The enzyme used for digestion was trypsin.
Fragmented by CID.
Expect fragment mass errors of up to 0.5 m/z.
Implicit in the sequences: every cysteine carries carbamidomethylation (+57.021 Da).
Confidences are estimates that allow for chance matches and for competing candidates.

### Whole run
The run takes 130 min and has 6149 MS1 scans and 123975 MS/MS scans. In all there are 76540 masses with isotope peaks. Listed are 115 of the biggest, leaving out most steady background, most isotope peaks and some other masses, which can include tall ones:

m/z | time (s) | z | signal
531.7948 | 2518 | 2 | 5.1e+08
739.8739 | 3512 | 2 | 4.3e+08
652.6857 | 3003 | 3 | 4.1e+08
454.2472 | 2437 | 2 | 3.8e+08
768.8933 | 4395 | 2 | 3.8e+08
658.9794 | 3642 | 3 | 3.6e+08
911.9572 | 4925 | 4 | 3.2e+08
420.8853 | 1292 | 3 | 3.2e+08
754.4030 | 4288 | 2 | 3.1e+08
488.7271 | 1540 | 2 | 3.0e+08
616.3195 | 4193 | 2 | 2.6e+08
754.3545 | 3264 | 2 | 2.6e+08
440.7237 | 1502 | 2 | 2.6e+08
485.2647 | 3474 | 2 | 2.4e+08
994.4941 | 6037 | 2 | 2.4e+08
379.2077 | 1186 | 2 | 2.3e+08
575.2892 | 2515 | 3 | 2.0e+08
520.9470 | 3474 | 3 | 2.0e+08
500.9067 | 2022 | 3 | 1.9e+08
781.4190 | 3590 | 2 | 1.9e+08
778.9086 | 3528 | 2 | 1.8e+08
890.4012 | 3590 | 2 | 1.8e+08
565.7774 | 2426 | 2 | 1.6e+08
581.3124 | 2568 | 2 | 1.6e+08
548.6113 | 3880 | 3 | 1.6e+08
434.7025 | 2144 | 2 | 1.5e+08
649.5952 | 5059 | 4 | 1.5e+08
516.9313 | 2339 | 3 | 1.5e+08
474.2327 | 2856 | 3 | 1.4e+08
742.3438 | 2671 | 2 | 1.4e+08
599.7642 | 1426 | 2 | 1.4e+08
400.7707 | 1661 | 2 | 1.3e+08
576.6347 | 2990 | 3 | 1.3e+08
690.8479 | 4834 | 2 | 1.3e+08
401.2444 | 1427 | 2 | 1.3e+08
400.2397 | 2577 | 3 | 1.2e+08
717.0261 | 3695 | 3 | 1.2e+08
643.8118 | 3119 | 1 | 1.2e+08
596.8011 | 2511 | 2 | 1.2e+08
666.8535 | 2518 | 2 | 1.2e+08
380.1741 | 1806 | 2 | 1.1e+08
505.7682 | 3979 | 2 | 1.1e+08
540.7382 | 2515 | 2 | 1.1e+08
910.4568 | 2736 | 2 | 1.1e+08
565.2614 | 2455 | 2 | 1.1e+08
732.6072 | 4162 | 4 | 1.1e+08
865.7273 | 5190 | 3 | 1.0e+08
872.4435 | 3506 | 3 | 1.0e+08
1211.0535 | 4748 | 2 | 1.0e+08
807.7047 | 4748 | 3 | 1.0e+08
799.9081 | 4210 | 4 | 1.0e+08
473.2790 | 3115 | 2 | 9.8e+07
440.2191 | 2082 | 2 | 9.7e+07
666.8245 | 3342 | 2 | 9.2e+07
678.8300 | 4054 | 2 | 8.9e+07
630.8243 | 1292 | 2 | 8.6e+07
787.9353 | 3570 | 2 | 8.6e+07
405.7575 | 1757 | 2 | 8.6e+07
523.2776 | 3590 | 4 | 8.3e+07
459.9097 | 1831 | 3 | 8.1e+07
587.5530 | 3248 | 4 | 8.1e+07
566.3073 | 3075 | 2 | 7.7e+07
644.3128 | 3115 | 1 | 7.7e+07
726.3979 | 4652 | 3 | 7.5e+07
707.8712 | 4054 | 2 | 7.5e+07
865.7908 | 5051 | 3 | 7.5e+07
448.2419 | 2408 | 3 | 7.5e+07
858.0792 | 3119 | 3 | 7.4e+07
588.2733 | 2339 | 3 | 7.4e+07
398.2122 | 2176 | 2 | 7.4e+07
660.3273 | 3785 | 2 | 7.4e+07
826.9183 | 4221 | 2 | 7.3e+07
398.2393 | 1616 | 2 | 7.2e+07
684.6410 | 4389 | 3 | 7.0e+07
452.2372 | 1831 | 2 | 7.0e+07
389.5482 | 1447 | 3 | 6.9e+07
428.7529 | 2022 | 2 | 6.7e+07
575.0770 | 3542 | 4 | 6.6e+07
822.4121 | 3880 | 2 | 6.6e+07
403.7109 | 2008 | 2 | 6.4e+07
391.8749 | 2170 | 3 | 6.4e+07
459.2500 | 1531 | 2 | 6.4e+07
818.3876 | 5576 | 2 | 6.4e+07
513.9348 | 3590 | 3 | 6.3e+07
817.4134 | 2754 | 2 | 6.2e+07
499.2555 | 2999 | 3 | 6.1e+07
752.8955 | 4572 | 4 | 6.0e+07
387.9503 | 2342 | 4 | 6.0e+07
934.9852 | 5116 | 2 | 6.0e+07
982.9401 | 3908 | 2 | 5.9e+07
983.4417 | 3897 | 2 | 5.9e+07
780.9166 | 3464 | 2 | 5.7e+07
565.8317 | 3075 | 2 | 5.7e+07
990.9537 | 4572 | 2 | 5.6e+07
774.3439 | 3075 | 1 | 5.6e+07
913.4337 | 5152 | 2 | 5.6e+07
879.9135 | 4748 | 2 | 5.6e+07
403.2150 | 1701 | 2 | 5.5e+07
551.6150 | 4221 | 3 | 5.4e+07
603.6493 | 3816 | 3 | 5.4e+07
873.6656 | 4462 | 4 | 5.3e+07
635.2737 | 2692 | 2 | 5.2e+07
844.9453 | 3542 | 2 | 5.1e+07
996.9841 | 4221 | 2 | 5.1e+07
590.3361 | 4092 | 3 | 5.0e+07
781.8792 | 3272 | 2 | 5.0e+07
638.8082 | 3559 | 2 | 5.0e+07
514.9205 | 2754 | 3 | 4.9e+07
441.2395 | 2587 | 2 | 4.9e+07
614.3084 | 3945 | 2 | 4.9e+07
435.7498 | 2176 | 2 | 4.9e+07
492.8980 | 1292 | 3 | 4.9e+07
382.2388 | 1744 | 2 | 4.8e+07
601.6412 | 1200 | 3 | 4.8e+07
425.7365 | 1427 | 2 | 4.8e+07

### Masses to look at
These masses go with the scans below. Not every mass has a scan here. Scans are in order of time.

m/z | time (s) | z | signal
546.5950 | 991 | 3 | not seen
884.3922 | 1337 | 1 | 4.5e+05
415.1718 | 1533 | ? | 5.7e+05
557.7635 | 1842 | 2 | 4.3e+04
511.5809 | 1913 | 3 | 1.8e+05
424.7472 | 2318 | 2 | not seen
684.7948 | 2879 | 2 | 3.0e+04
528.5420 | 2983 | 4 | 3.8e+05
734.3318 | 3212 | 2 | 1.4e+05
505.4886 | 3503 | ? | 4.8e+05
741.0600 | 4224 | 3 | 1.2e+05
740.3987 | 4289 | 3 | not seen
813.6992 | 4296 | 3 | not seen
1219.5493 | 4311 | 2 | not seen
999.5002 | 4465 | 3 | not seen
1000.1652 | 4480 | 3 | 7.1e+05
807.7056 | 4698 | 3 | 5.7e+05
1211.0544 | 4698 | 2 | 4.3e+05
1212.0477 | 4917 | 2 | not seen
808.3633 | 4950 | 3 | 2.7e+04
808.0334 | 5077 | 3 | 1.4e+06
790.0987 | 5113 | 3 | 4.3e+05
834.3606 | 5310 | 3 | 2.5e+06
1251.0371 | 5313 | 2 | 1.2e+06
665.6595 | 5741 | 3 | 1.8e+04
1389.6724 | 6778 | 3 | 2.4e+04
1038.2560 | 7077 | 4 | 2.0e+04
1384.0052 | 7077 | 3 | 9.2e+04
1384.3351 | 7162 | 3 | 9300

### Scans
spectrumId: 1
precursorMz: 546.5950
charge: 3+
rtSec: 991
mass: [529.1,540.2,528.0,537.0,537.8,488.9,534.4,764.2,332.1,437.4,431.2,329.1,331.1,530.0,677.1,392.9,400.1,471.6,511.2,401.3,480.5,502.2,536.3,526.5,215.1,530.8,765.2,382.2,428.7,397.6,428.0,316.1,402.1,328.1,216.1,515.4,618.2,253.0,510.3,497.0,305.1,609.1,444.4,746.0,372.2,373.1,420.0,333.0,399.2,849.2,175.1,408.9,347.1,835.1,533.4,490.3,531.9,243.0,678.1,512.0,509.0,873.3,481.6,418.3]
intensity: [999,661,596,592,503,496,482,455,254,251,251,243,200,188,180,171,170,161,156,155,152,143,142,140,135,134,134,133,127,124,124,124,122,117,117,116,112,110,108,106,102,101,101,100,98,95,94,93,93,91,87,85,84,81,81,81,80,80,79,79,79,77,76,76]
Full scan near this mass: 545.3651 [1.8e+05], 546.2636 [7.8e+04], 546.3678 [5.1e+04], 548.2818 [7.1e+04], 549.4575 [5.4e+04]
Rank 1: VGKEDTTAASQEDTGK picked at isotope +1 (prob. 0.99)
Matched peaks: 305.1 is y3, 420.0 is y4, 677.1 is y6, 764.2 is y7, 835.1 is y8, 418.3 is y8 2+, 529.1 is b5, 873.3 is b9, 437.4 is b9 2+, 609.1 is b12 2+, 746.0 is b15 2+, 511.2 is b5-H2O, 540.2 is prec-H2O 3+, 530.0 is b5 iso1, 678.1 is y6 iso1, 765.2 is y7 iso1

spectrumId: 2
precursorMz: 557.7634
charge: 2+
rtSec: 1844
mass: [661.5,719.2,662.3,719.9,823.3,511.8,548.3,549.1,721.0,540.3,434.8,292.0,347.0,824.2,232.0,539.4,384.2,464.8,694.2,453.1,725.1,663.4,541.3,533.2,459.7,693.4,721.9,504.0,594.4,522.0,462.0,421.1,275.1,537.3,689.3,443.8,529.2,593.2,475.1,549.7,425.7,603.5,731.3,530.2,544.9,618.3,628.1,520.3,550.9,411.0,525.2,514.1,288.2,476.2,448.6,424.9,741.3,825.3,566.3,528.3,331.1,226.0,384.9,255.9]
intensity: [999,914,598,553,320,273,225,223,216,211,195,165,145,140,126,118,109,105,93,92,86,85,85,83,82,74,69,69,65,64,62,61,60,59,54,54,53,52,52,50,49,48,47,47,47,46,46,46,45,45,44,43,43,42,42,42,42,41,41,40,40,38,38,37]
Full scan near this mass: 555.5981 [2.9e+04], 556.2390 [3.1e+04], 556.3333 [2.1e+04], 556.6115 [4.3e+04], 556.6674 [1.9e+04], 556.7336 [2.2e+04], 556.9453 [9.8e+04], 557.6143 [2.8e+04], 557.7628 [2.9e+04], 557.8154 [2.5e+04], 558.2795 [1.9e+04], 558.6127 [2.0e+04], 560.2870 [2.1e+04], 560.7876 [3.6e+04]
Rank 1: YQETMSSIR (prob. 0.75); alternatively YQETM(ox)SAIR (prob. 0.10)
Another sequence also explains some of the peaks.
Matched peaks for the first candidate: 288.2 is y2, 593.2 is y5, 694.2 is y6, 823.3 is y7, 292.0 is b2, 421.1 is b3, 522.0 is b4, 275.1 is b2-NH3, 504.0 is b4-H2O, 824.2 is y7 iso1

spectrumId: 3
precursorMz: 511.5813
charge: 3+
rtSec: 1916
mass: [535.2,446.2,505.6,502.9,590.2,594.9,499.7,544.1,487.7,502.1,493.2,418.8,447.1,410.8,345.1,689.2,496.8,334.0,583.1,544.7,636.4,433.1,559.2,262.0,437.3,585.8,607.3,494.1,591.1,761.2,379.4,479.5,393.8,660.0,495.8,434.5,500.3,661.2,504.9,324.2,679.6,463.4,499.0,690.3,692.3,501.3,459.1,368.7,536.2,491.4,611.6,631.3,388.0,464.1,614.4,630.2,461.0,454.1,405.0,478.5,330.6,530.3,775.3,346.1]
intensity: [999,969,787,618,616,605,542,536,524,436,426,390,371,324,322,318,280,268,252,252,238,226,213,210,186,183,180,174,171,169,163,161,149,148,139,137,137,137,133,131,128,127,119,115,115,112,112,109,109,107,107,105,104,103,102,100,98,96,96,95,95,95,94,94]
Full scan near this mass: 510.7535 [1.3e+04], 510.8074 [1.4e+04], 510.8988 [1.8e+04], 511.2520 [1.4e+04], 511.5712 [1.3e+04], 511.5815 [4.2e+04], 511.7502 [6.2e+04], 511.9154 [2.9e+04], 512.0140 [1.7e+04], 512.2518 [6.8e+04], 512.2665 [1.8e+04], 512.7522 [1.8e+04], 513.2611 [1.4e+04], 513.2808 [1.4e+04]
Rank 1: RN(deam)DQDQDTITGLR (prob. 0.65); alternatively RNDQ(deam)DQDTITGLR (prob. 0.25); alternatively RNDQDQ(deam)DTITGLR (prob. 0.05)
Localization is not certain.
Matched peaks for the first candidate: 345.1 is y3, 446.2 is y4, 559.2 is y5, 330.6 is y6 2+, 775.3 is y7, 388.0 is y7 2+, 631.3 is y11 2+, 689.2 is y12 2+, 630.2 is b5, 437.3 is b7 2+, 487.7 is b8 2+, 544.1 is b9 2+, 594.9 is b10 2+, 505.6 is prec-H2O 3+, 447.1 is y4 iso1

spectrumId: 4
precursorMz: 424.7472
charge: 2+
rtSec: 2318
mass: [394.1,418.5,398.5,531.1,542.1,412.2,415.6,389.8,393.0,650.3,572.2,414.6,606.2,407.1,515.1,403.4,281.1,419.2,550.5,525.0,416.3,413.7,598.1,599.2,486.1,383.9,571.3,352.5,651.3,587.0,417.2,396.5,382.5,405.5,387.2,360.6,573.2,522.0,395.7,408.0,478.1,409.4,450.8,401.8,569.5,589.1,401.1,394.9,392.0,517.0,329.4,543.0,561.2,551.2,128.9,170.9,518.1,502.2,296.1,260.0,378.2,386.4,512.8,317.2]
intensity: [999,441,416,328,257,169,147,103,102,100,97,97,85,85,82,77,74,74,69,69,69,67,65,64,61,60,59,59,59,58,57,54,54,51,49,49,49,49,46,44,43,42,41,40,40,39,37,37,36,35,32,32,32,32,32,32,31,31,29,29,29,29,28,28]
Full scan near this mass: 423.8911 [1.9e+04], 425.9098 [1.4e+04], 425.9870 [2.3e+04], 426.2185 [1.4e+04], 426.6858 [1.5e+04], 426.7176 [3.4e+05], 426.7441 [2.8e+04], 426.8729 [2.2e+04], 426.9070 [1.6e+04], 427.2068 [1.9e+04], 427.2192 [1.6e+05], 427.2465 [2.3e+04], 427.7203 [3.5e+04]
Rank 1: unassigned

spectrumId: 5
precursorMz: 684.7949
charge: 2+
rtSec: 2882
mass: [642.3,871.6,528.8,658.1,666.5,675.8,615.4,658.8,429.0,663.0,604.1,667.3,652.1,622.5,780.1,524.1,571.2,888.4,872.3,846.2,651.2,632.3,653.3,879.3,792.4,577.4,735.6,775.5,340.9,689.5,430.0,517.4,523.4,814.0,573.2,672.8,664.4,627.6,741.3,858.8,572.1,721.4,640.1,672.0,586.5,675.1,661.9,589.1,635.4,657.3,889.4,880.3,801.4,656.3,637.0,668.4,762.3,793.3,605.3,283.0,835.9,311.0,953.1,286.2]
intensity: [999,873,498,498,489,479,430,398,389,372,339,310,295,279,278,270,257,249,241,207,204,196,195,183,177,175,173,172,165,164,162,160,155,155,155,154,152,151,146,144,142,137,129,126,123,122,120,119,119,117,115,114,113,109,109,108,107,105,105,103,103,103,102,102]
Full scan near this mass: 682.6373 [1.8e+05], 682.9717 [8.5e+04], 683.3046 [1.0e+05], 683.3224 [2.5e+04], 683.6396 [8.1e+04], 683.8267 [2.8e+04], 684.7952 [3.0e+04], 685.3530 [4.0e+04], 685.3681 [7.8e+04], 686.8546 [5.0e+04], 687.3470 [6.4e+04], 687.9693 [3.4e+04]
Rank 1: NN(deam)EMVQFNTDR (prob. 0.30); alternatively N(deam)NEMVQFNTDR (prob. 0.10)
Localization is not certain.
Matched peaks for the first candidate: 652.1 is y5, 780.1 is y6, 879.3 is y7, 589.1 is b5, 340.9 is b3-H2O, 846.2 is b7-H2O, 675.8 is prec-H2O 2+, 880.3 is y7 iso1

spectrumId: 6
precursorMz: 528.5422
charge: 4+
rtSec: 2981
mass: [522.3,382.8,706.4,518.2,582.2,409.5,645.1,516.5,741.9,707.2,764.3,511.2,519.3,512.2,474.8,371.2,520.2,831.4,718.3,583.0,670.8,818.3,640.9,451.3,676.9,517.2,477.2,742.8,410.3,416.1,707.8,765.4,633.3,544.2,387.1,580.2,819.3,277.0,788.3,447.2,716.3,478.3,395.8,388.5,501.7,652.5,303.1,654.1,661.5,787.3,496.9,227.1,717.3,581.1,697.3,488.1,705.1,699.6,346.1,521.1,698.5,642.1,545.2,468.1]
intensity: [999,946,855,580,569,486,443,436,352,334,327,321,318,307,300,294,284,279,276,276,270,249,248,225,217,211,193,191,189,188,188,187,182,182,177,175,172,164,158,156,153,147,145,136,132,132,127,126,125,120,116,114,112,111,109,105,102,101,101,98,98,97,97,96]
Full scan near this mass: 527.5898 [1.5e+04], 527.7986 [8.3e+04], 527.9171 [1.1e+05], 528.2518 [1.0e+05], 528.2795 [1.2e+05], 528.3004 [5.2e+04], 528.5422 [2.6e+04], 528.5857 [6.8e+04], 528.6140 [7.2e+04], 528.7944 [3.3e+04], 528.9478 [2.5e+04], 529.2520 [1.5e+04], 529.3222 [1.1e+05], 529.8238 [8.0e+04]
Rank 1: YKEAIGQGTPIPDLPEVKR (prob. 0.90)
Matched peaks: 582.2 is y10 2+, 661.5 is y12 2+, 395.8 is b7 2+, 474.8 is b9 2+, 303.1 is y2 or b5 2+

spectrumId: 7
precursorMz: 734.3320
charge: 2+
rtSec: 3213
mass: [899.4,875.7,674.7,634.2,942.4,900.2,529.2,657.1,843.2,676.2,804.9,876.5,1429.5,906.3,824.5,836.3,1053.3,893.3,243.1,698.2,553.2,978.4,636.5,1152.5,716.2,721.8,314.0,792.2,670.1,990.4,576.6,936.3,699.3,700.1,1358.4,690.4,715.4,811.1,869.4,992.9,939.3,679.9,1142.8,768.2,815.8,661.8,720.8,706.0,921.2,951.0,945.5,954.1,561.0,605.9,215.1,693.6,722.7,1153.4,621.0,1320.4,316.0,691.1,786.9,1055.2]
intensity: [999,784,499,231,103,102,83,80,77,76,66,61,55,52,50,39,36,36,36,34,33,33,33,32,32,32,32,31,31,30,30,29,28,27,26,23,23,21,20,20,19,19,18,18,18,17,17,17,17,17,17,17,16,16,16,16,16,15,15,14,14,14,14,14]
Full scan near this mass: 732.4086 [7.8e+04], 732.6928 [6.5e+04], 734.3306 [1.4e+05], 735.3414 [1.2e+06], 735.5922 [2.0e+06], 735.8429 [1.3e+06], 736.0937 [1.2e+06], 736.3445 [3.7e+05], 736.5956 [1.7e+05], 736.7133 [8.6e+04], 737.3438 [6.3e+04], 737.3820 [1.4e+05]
Rank 1: WEVM(ox)TEFPQER (prob. 0.90)
Matched peaks: 529.2 is y4, 676.2 is y5, 906.3 is y7, 1053.3 is y8, 1152.5 is y9, 576.6 is y9 2+, 316.0 is b2, 792.2 is b6, 939.3 is b7, 921.2 is b7-H2O, 1153.4 is y9 iso1

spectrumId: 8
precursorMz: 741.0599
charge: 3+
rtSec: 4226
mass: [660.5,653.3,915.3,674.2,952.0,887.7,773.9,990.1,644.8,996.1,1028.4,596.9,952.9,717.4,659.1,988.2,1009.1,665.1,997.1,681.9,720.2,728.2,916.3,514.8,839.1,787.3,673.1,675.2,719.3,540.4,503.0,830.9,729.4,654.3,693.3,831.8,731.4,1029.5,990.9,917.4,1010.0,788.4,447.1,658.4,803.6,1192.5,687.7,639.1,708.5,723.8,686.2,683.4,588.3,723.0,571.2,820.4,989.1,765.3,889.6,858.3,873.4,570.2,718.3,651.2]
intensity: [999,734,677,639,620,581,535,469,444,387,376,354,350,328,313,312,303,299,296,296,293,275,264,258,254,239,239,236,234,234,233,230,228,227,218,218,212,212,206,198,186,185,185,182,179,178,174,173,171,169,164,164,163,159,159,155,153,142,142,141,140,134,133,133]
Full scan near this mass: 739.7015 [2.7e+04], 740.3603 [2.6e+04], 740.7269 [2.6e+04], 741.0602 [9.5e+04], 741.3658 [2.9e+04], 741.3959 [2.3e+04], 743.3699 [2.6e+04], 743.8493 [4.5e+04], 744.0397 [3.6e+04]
Rank 1: GHLDN(deam)ISNNLLIGAINIENGK picked at isotope +1 (prob. 0.90)
Matched peaks: 447.1 is y4, 674.2 is y6, 787.3 is y7, 858.3 is y8, 915.3 is y9, 1028.4 is y10, 514.8 is y10 2+, 571.2 is y11 2+, 651.2 is b6, 540.4 is b10 2+, 1192.5 is b11, 596.9 is b11 2+, 653.3 is b12 2+, 681.9 is b13 2+, 717.4 is b14 2+, 773.9 is b15 2+, 830.9 is b16 2+, 887.7 is b17 2+, 952.0 is b18 2+, 1009.1 is b19 2+, 720.2 is b7-H2O, 675.2 is y6 iso1, 916.3 is y9 iso1, 1029.5 is y10 iso1

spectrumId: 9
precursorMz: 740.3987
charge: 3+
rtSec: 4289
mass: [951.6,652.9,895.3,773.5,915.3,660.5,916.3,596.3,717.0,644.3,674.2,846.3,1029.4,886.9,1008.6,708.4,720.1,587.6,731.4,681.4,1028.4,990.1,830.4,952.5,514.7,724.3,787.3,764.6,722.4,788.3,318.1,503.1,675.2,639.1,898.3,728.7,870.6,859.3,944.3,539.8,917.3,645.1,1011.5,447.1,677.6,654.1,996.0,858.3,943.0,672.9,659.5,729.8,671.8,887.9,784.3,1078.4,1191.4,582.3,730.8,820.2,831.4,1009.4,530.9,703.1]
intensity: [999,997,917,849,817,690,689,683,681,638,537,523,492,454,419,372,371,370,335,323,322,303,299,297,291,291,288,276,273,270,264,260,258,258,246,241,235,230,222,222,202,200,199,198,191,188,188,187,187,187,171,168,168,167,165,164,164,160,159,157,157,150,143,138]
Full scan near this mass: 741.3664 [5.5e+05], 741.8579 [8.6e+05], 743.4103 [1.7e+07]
Rank 1: GHLDNISNNLLIGAINIENGK (prob. 0.99)
Matched peaks: 318.1 is y3, 447.1 is y4, 674.2 is y6, 787.3 is y7, 858.3 is y8, 915.3 is y9, 1028.4 is y10, 514.7 is y10 2+, 1078.4 is b10, 539.8 is b10 2+, 1191.4 is b11, 596.3 is b11 2+, 652.9 is b12 2+, 681.4 is b13 2+, 717.0 is b14 2+, 773.5 is b15 2+, 830.4 is b16 2+, 886.9 is b17 2+, 951.6 is b18 2+, 1008.6 is b19 2+, 898.3 is y9-NH3, 675.2 is y6 iso1

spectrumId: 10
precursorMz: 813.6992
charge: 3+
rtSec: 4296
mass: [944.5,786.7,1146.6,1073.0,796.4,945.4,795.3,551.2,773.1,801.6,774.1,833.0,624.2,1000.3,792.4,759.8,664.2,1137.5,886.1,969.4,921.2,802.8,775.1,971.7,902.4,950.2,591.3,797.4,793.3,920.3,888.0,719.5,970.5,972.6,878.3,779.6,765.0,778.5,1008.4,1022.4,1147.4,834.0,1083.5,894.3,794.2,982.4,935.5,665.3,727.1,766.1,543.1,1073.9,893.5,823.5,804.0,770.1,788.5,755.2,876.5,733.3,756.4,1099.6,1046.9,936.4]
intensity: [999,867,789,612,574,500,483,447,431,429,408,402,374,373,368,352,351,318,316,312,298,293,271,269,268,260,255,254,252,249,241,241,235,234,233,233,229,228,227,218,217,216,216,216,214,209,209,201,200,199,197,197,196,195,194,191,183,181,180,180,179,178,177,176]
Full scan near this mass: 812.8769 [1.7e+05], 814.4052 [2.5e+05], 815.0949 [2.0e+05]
Rank 1: AGAEGSSNVFSM(ox)FDQTQ(deam)IQEFK picked at isotope +1 (prob. 0.80); alternatively AGAEGSSN(deam)VFSM(ox)FDQTQIQEFK picked at isotope +1 (prob. 0.10)
Matched peaks for the first candidate: 551.2 is y4, 664.2 is y5, 894.3 is y7, 1022.4 is y8, 1137.5 is y9, 759.8 is y12 2+, 920.3 is b10, 823.5 is b16 2+, 888.0 is b17 2+, 944.5 is b18 2+, 1008.4 is b19 2+, 1073.0 is b20 2+, 1146.6 is b21 2+, 755.2 is b9-H2O, 902.4 is b10-H2O, 773.1 is b15 2+ or b9, 665.3 is y5 iso1

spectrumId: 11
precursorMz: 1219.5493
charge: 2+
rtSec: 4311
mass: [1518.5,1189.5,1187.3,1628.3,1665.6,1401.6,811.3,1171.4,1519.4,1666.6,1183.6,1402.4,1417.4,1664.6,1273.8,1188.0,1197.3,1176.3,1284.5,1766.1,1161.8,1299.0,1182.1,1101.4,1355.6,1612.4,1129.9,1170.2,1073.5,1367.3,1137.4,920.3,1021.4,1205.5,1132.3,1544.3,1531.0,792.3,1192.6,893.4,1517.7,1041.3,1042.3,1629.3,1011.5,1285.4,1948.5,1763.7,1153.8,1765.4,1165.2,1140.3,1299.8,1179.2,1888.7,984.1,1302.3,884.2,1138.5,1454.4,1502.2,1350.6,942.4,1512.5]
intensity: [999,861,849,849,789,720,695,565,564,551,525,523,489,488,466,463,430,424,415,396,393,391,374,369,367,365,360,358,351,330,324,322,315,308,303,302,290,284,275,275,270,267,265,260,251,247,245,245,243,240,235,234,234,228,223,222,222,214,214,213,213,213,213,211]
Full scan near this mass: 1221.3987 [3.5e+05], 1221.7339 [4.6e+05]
Rank 1: AGAEGSSN(deam)VFSM(ox)FDQTQIQEFK (prob. 0.40); alternatively AGAEGSSNVFSM(ox)FDQTQIQEFK picked at isotope +1 (prob. 0.30)
The 1 Da shift has two readings: isotope or deamidation.
Matched peaks for the first candidate: 792.3 is y6, 1021.4 is y8, 1517.7 is y12, 1664.6 is y13, 1763.7 is y14, 1302.3 is b13, 1417.4 is b14, 1284.5 is b13-H2O, 893.4 is y7 or a10, 1285.4 is b13-H2O iso1

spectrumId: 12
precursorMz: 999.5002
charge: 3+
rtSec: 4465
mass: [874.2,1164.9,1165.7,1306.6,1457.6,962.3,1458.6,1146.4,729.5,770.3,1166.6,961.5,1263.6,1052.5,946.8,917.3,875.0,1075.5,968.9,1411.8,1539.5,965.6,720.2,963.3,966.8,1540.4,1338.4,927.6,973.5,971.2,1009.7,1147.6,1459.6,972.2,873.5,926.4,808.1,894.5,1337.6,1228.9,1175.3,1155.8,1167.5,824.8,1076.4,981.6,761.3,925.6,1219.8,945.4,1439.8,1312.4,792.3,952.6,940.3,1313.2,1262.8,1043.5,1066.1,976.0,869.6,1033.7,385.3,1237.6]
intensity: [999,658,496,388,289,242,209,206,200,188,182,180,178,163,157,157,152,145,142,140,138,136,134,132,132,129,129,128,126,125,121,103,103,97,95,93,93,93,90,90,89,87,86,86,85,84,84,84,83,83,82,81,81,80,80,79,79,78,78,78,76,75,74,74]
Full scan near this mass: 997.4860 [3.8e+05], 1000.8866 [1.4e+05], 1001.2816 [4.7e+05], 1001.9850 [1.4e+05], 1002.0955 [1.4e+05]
Rank 1: ADHQPLTEASYVNLPTIALCNTDSPLR (prob. 0.90)
Matched peaks: 385.3 is y3, 962.3 is y8, 1075.5 is y9, 1146.4 is y10, 1457.6 is y13, 729.5 is y13 2+, 1337.6 is y24 2+, 976.0 is y26 3+, 1312.4 is b12, 1539.5 is b14, 770.3 is b14 2+, 869.6 is b16 2+, 926.4 is b17 2+, 961.5 is b18 2+, 1306.6 is b24 2+, 1411.8 is b26 2+, 720.2 is y13-H2O 2+, 874.2 is b8-H2O, 761.3 is b14-H2O 2+, 952.6 is b18-H2O 2+, 945.4 is b9-H2O or y8-NH3, 875.0 is b8-H2O iso1, 1076.4 is y9 iso1, 1147.6 is y10 iso1, 1313.2 is b12 iso1, 1458.6 is y13 iso1, 1540.4 is b14 iso1

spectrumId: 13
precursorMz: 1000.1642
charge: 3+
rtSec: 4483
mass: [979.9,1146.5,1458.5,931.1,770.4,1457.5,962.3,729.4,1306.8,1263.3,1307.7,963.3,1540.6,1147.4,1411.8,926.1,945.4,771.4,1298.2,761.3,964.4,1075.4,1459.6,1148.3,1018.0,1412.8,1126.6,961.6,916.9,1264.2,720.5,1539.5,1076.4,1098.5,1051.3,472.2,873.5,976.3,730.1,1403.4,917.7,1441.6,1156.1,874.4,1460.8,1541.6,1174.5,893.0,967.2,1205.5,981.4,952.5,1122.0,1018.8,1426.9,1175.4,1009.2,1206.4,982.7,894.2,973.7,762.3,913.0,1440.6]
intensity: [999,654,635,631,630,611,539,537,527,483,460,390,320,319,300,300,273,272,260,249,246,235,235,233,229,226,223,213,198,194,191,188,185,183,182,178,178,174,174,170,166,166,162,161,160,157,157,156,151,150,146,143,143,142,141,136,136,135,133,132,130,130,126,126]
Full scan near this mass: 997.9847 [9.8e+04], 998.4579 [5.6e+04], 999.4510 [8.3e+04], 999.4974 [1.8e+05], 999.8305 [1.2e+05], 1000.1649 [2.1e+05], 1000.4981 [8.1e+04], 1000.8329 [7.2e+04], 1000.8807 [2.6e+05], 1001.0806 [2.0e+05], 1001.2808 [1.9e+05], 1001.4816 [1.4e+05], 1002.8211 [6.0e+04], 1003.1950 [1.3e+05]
Rank 1: ADHQPLTEASYVNLPTIALCN(deam)TDSPLR picked at isotope +1 (prob. 0.55); alternatively ADHQ(deam)PLTEASYVNLPTIALCNTDSPLR picked at isotope +1 (prob. 0.25); alternatively ADHQ(deam)PLTEASYVNLPTIALCN(deam)TDSPLR (prob. 0.05)
The 1 Da shift has two readings: isotope or deamidation.
Matched peaks for the first candidate: 472.2 is y4, 1458.5 is y13, 730.1 is y13 2+, 893.0 is y16 2+, 976.3 is y26 3+, 1539.5 is b14, 770.4 is b14 2+, 926.1 is b17 2+, 961.6 is b18 2+, 1263.3 is b23 2+, 1306.8 is b24 2+, 761.3 is b14-H2O 2+, 916.9 is b17-H2O 2+, 952.5 is b18-H2O 2+, 1146.5 is b21-H2O 2+, 1298.2 is b24-H2O 2+, 945.4 is b9-H2O or y8-H2O, 1018.0 is y18 2+ or b19 2+, 1459.6 is y13 iso1

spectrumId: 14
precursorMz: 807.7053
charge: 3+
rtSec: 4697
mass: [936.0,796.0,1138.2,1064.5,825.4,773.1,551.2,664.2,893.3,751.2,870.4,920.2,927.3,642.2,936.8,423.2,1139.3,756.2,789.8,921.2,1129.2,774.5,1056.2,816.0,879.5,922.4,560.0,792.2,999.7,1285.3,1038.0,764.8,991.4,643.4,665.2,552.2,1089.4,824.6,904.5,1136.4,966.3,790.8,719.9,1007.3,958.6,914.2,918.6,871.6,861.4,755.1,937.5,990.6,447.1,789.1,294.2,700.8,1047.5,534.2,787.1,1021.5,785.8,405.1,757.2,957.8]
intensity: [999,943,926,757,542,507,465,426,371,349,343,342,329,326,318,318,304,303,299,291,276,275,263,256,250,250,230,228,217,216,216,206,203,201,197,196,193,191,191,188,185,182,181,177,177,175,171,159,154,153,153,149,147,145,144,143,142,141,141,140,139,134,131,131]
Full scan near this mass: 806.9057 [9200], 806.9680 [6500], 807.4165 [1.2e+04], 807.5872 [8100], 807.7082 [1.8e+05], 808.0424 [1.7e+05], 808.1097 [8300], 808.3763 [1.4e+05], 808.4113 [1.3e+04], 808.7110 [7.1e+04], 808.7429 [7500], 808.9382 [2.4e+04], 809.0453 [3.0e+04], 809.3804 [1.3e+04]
Rank 1: AGAEGSSNVFSMFDQTQIQEFK (prob. 0.99)
Matched peaks: 294.2 is y2, 423.2 is y3, 551.2 is y4, 664.2 is y5, 792.2 is y6, 893.3 is y7, 447.1 is y7 2+, 1021.5 is y8, 1136.4 is y9, 642.2 is y10 2+, 751.2 is y12 2+, 825.4 is y13 2+, 773.1 is b9, 920.2 is b10, 1007.3 is b11, 1285.3 is b13, 700.8 is b14 2+, 764.8 is b15 2+, 879.5 is b17 2+, 936.0 is b18 2+, 999.7 is b19 2+, 1064.5 is b20 2+, 405.1 is y3-H2O, 1038.0 is y18-H2O 2+, 870.4 is b17-H2O 2+, 756.2 is b9-NH3 or b15-H2O 2+, 552.2 is y4 iso1, 665.2 is y5 iso1

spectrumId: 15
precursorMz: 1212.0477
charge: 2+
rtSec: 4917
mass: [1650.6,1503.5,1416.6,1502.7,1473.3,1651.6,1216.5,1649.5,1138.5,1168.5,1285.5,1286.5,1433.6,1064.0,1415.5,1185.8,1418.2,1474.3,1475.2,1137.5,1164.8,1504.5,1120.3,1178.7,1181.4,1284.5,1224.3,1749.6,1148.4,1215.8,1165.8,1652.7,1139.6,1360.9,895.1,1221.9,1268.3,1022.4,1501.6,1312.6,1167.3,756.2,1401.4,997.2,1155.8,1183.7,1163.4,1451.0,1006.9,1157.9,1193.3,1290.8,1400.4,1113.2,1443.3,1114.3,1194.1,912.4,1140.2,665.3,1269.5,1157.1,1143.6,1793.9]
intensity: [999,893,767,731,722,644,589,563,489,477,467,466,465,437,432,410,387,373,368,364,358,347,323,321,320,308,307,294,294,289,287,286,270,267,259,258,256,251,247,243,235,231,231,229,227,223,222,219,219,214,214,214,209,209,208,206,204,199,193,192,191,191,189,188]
Rank 1: AGAEGSSNVFSMFDQTQIQ(deam)EFK picked at isotope +1 (prob. 0.75); alternatively AGAEGSSNVFSMFDQ(deam)TQIQEFK picked at isotope +1 (prob. 0.10)
Matched peaks for the first candidate: 665.3 is y5, 1022.4 is y8, 1137.5 is y9, 1284.5 is y10, 1415.5 is y11, 1502.7 is y12, 1649.5 is y13, 1138.5 is b12, 1285.5 is b13, 1400.4 is b14, 756.2 is b9-NH3, 1139.6 is b12 iso1, 1286.5 is b13 iso1

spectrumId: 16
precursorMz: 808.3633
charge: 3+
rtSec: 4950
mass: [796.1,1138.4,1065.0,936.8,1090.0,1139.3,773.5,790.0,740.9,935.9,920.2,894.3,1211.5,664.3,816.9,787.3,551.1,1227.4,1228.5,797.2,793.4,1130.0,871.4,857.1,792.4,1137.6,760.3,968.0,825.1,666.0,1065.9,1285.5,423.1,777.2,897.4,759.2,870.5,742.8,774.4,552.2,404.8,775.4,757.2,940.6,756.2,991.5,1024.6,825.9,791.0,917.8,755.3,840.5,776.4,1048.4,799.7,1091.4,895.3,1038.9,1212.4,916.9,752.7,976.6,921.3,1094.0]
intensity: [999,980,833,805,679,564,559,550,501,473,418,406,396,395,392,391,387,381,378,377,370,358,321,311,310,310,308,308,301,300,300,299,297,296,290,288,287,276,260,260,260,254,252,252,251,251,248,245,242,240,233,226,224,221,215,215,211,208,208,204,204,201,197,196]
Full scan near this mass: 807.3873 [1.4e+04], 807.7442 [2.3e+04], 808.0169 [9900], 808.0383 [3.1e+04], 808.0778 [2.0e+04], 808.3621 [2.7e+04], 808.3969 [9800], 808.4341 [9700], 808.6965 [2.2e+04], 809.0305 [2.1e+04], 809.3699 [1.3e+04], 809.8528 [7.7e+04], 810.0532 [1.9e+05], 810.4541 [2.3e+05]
Rank 1: AGAEGSSNVFSMFDQ(deam)TQ(deam)IQEFK (prob. 0.50); alternatively AGAEGSSNVFSMFDQTQ(deam)IQEFK picked at isotope +1 (prob. 0.25); alternatively AGAEGSSNVFSMFDQ(deam)TQIQEFK picked at isotope +1 (prob. 0.05)
The 1 Da shift has two readings: isotope or deamidation.
Matched peaks for the first candidate: 423.1 is y3, 551.1 is y4, 664.3 is y5, 793.4 is y6, 894.3 is y7, 752.7 is y12 2+, 1048.4 is y18 2+, 773.5 is b9, 920.2 is b10, 936.8 is b18 2+, 1038.9 is y18-H2O 2+, 755.3 is b9-H2O, 871.4 is b17-H2O 2+, 1130.0 is b21-H2O 2+, 756.2 is b9-NH3 or b15-H2O 2+, 1138.4 is y9 or b12, 1285.5 is y10 or b13, 774.4 is b9 iso1, 895.3 is y7 iso1, 921.3 is b10 iso1

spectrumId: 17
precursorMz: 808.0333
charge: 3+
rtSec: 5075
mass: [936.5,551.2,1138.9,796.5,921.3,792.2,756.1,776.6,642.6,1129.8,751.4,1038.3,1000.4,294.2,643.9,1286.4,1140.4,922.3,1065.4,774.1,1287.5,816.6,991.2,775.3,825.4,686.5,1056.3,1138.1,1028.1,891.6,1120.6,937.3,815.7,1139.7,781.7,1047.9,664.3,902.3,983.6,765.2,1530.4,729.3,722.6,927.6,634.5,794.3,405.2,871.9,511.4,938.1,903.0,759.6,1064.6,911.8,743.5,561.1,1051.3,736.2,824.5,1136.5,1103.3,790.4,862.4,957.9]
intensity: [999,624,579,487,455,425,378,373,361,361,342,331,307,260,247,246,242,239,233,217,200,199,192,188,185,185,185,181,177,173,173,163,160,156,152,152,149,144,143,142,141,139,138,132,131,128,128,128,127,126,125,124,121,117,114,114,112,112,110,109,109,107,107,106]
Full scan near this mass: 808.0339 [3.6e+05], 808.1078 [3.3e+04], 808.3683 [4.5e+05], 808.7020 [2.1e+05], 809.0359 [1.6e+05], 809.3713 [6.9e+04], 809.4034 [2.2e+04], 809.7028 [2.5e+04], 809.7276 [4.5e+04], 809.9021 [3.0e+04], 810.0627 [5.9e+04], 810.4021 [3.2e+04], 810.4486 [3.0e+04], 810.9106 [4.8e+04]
Against scan 14, this peptide measures about 0.98 Da heavier. Shared peaks include scan 14's y2, y4, y5, y6, y9, y10 2+, y12 2+ and y13 2+.
Rank 1: AGAEGSSN(deam)VFSMFDQTQIQEFK (prob. 0.70)
Matched peaks: 294.2 is y2, 551.2 is y4, 664.3 is y5, 792.2 is y6, 511.4 is y8 2+, 1136.5 is y9, 642.6 is y10 2+, 751.4 is y12 2+, 825.4 is y13 2+, 1047.9 is y18 2+, 774.1 is b9, 921.3 is b10, 1286.4 is b13, 643.9 is b13 2+, 765.2 is b15 2+, 936.5 is b18 2+, 1000.4 is b19 2+, 561.1 is b12-H2O 2+, 756.1 is b15-H2O 2+ or b9-H2O, 815.7 is b16 2+ or y13-H2O 2+, 922.3 is b10 iso1, 1287.5 is b13 iso1

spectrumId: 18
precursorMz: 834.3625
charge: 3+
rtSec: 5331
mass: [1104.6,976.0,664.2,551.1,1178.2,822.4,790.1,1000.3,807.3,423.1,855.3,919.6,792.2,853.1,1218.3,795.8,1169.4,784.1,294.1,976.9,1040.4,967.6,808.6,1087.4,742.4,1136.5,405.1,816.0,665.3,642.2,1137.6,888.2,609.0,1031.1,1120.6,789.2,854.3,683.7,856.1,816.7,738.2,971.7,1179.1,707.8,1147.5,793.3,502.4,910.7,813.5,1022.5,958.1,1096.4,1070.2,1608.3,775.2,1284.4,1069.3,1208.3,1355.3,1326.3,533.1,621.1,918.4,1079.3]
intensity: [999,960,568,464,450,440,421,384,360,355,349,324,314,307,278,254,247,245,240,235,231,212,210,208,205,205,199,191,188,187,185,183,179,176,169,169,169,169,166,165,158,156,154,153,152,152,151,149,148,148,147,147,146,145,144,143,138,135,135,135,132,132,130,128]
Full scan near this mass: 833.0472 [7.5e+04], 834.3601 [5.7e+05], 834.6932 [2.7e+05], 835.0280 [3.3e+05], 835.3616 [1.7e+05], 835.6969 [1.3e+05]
Rank 1: AGAEGS(ph)SNVFSMFDQTQIQEFK (prob. 0.45); alternatively AGAEGSS(ph)NVFSMFDQTQIQEFK (prob. 0.45)
Localization is not certain.
Matched peaks for the first candidate: 294.1 is y2, 423.1 is y3, 551.1 is y4, 664.2 is y5, 792.2 is y6, 1136.5 is y9, 642.2 is y10 2+, 707.8 is y11 2+, 853.1 is b9, 1000.3 is b10, 1218.3 is b12, 683.7 is b13 2+, 1608.3 is b15, 855.3 is b16 2+, 919.6 is b17 2+, 976.0 is b18 2+, 1040.4 is b19 2+, 1104.6 is b20 2+, 1178.2 is b21 2+, 405.1 is y3-H2O, 533.1 is y4-H2O, 742.4 is y12-H2O 2+, 816.0 is y13-H2O 2+, 1069.3 is b11-H2O, 1070.2 is b11-NH3, 795.8 is b15-H2O 2+, 1087.4 is b11 or y18 2+, 665.3 is y5 iso1, 793.3 is y6 iso1, 854.3 is b9 iso1, 1137.6 is y9 iso1

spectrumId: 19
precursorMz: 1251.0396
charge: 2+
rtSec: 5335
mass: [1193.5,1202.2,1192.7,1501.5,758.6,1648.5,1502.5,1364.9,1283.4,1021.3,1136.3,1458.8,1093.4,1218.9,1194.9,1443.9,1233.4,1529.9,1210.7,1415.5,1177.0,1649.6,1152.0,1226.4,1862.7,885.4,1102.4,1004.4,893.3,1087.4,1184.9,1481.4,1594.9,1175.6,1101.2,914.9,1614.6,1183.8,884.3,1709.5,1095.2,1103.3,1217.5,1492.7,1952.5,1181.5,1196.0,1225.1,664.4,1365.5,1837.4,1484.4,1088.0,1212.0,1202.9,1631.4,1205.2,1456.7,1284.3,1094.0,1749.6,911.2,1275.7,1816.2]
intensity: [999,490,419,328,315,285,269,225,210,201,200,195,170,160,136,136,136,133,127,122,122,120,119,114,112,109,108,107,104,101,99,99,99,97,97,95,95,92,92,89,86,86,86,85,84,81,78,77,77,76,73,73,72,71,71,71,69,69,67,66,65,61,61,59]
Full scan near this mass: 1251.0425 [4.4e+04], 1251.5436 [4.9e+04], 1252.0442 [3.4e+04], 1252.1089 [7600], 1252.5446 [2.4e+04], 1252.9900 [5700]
Rank 1: AGAEGS(ph)SNVFSMFDQTQIQEFK (prob. 0.40); alternatively AGAEGSS(ph)NVFSMFDQTQIQEFK (prob. 0.40)
Localization is not certain.
Matched peaks for the first candidate: 893.3 is y7, 1021.3 is y8, 1136.3 is y9, 1283.4 is y10, 1501.5 is y12, 1648.5 is y13, 1709.5 is b16, 1837.4 is b17, 1484.4 is y12-NH3, 1631.4 is y13-NH3, 1102.4 is y19-H3PO4 2+, 1202.2 is prec-H3PO4 2+, 1284.3 is y10 iso1, 1502.5 is y12 iso1, 1649.6 is y13 iso1

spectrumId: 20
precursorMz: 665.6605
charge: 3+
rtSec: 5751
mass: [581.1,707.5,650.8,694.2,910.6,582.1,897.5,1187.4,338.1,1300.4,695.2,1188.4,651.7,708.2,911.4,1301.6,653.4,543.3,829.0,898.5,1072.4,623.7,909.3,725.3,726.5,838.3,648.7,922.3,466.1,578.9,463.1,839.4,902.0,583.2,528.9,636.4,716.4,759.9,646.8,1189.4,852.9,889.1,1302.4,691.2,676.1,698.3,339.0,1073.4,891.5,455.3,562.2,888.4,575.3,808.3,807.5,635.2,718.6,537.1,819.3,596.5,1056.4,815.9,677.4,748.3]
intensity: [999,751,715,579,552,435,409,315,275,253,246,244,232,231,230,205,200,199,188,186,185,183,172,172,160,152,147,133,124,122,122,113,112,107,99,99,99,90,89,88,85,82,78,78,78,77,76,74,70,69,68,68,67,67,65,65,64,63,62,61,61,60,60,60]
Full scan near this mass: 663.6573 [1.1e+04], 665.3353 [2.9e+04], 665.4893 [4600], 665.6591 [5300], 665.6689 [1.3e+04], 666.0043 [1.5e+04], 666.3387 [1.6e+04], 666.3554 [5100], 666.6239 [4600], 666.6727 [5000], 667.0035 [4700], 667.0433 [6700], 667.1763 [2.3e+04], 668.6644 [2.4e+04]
Rank 1: VTYVDFLAYDILDQYR picked at isotope +1 (prob. 0.90)
Matched peaks: 338.1 is y2, 466.1 is y3, 581.1 is y4, 694.2 is y5, 922.3 is y7, 543.3 is y8 2+, 578.9 is y9 2+, 635.2 is y10 2+, 815.9 is y13 2+, 897.5 is y14 2+, 463.1 is b4, 725.3 is b6, 838.3 is b7, 909.3 is b8, 455.3 is b8 2+, 1072.4 is b9, 537.1 is b9 2+, 1187.4 is b10, 1300.4 is b11, 650.8 is b11 2+, 707.5 is b12 2+, 829.0 is b14 2+, 910.6 is b15 2+, 676.1 is y5-H2O, 888.4 is y14-H2O 2+, 698.3 is b12-H2O 2+, 582.1 is y4 iso1, 695.2 is y5 iso1, 1073.4 is b9 iso1, 1188.4 is b10 iso1, 1301.6 is b11 iso1

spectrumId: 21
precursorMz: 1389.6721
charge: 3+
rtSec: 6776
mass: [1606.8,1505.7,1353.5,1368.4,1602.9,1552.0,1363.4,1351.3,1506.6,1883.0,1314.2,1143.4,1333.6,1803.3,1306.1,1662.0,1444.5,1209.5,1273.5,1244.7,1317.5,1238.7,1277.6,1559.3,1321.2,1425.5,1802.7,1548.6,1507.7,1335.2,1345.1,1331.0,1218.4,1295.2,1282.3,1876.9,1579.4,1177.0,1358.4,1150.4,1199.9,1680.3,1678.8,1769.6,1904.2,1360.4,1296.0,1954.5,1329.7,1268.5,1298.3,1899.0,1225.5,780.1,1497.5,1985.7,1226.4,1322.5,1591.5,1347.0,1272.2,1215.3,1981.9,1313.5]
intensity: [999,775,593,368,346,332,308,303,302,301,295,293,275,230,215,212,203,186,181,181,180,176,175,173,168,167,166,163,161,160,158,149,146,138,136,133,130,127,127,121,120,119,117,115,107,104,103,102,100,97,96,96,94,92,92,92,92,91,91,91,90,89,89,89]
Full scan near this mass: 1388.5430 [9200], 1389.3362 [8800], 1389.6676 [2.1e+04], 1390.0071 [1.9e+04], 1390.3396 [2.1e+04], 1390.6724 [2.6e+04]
Rank 1: DIWFGTPEGEFVSM(ox)GVISDGNSYGVPDDLLYSFPVVIK picked at isotope +1 (prob. 0.30)
Matched peaks: 1505.7 is y13, 1662.0 is y15, 1143.4 is y21 2+, 1199.9 is y22 2+, 1277.6 is y24 2+, 1351.3 is y25 2+, 1444.5 is y27 2+, 1803.3 is y34 2+, 1331.0 is b25 2+, 1680.3 is b31-H2O 2+, 1506.6 is y13 iso1

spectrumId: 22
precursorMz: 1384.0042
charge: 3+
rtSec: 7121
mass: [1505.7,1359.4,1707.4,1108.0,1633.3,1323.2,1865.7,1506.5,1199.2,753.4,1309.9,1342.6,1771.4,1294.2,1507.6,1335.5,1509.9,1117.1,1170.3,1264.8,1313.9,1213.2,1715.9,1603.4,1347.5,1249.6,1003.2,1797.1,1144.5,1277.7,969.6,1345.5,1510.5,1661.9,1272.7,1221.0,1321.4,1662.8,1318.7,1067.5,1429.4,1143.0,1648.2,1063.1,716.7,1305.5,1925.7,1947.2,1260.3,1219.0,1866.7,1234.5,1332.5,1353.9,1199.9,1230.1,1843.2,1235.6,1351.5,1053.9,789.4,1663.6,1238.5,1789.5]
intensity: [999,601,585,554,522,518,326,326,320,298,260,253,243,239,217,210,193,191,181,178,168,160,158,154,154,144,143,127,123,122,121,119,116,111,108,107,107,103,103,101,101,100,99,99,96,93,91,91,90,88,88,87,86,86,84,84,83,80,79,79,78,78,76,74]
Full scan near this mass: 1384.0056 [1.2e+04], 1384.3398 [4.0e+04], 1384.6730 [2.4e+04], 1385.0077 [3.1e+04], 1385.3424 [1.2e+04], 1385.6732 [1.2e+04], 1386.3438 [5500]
Rank 1: DIWFGTPEGEFVSMGVISDGNSYGVPDDLLYSFPVVIK (prob. 0.90)
Matched peaks: 789.4 is y7, 1505.7 is y13, 753.4 is y13 2+, 1661.9 is y15, 1143.0 is y21 2+, 1199.2 is y22 2+, 1277.7 is y24 2+, 1509.9 is y28 2+, 1003.2 is b9, 1865.7 is b17, 1063.1 is b20 2+, 1323.2 is b25 2+, 1429.4 is b27 2+, 1053.9 is b20-H2O 2+, 1789.5 is b33-H2O 2+, 1715.9 is y32 2+ or b32-H2O 2+, 1506.5 is y13 iso1, 1662.8 is y15 iso1, 1866.7 is b17 iso1

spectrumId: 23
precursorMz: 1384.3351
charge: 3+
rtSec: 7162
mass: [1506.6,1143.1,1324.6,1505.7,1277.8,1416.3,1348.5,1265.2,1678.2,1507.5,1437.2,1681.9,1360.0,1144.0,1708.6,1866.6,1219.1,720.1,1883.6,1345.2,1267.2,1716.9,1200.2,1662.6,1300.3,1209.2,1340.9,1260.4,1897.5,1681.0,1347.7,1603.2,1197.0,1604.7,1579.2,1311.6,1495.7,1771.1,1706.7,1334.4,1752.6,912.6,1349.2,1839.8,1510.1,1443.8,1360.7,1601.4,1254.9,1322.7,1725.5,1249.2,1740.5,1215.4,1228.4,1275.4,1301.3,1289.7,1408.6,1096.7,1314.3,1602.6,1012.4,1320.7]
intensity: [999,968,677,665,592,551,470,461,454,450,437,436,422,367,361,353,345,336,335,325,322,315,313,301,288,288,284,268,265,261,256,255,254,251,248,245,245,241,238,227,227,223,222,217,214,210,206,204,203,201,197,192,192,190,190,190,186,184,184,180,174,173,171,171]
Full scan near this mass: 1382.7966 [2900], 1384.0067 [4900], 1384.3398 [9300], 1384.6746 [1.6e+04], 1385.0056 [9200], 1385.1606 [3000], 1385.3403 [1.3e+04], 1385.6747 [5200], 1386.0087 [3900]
Rank 1: DIWFGTPEGEFVSMGVISDGN(deam)SYGVPDDLLYSFPVVIK (prob. 0.50); alternatively DIWFGTPEGEFVSMGVISDGNSYGVPDDLLYSFPVVIK picked at isotope +1 (prob. 0.10)
The 1 Da shift has two readings: isotope or deamidation.
Matched peaks for the first candidate: 1408.6 is y12, 1505.7 is y13, 1604.7 is y14, 1200.2 is y22 2+, 1437.2 is y27 2+, 1510.1 is y28 2+, 1603.2 is y30 2+, 1752.6 is b16, 1681.9 is b31 2+, 1725.5 is b32 2+, 1360.7 is b12-H2O, 1265.2 is b24-H2O 2+

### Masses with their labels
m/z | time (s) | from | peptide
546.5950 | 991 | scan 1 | VGKEDTTAASQEDTGK picked at isotope +1
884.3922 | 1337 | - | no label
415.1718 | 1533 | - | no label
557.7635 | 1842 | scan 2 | YQETMSSIR (uncertain)
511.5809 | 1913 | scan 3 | RN(deam)DQDQDTITGLR (site uncertain)
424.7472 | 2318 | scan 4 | no label
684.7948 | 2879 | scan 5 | NN(deam)EMVQFNTDR (only a guess)
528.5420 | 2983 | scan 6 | YKEAIGQGTPIPDLPEVKR
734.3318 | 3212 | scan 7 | WEVM(ox)TEFPQER
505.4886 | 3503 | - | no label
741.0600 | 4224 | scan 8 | GHLDN(deam)ISNNLLIGAINIENGK picked at isotope +1
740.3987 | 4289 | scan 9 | GHLDNISNNLLIGAINIENGK
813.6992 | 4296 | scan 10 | AGAEGSSNVFSM(ox)FDQTQ(deam)IQEFK picked at isotope +1 (uncertain)
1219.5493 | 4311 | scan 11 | AGAEGSSN(deam)VFSM(ox)FDQTQIQEFK (only a guess)
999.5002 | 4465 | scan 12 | ADHQPLTEASYVNLPTIALCNTDSPLR
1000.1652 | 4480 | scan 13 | ADHQPLTEASYVNLPTIALCN(deam)TDSPLR picked at isotope +1 (uncertain)
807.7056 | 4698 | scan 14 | AGAEGSSNVFSMFDQTQIQEFK
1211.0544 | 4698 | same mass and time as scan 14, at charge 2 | AGAEGSSNVFSMFDQTQIQEFK
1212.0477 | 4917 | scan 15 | AGAEGSSNVFSMFDQTQIQ(deam)EFK picked at isotope +1 (uncertain)
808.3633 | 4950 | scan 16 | AGAEGSSNVFSMFDQ(deam)TQ(deam)IQEFK (only a guess)
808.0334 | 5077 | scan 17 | AGAEGSSN(deam)VFSMFDQTQIQEFK (uncertain)
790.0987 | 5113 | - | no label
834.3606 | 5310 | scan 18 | AGAEGS(ph)SNVFSMFDQTQIQEFK (site uncertain)
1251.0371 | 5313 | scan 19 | AGAEGS(ph)SNVFSMFDQTQIQEFK (site uncertain)
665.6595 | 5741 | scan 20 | VTYVDFLAYDILDQYR picked at isotope +1
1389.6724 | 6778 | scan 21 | DIWFGTPEGEFVSM(ox)GVISDGNSYGVPDDLLYSFPVVIK picked at isotope +1 (only a guess)
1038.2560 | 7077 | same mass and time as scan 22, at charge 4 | DIWFGTPEGEFVSMGVISDGNSYGVPDDLLYSFPVVIK
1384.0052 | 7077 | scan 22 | DIWFGTPEGEFVSMGVISDGNSYGVPDDLLYSFPVVIK
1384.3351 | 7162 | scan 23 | DIWFGTPEGEFVSMGVISDGN(deam)SYGVPDDLLYSFPVVIK (uncertain)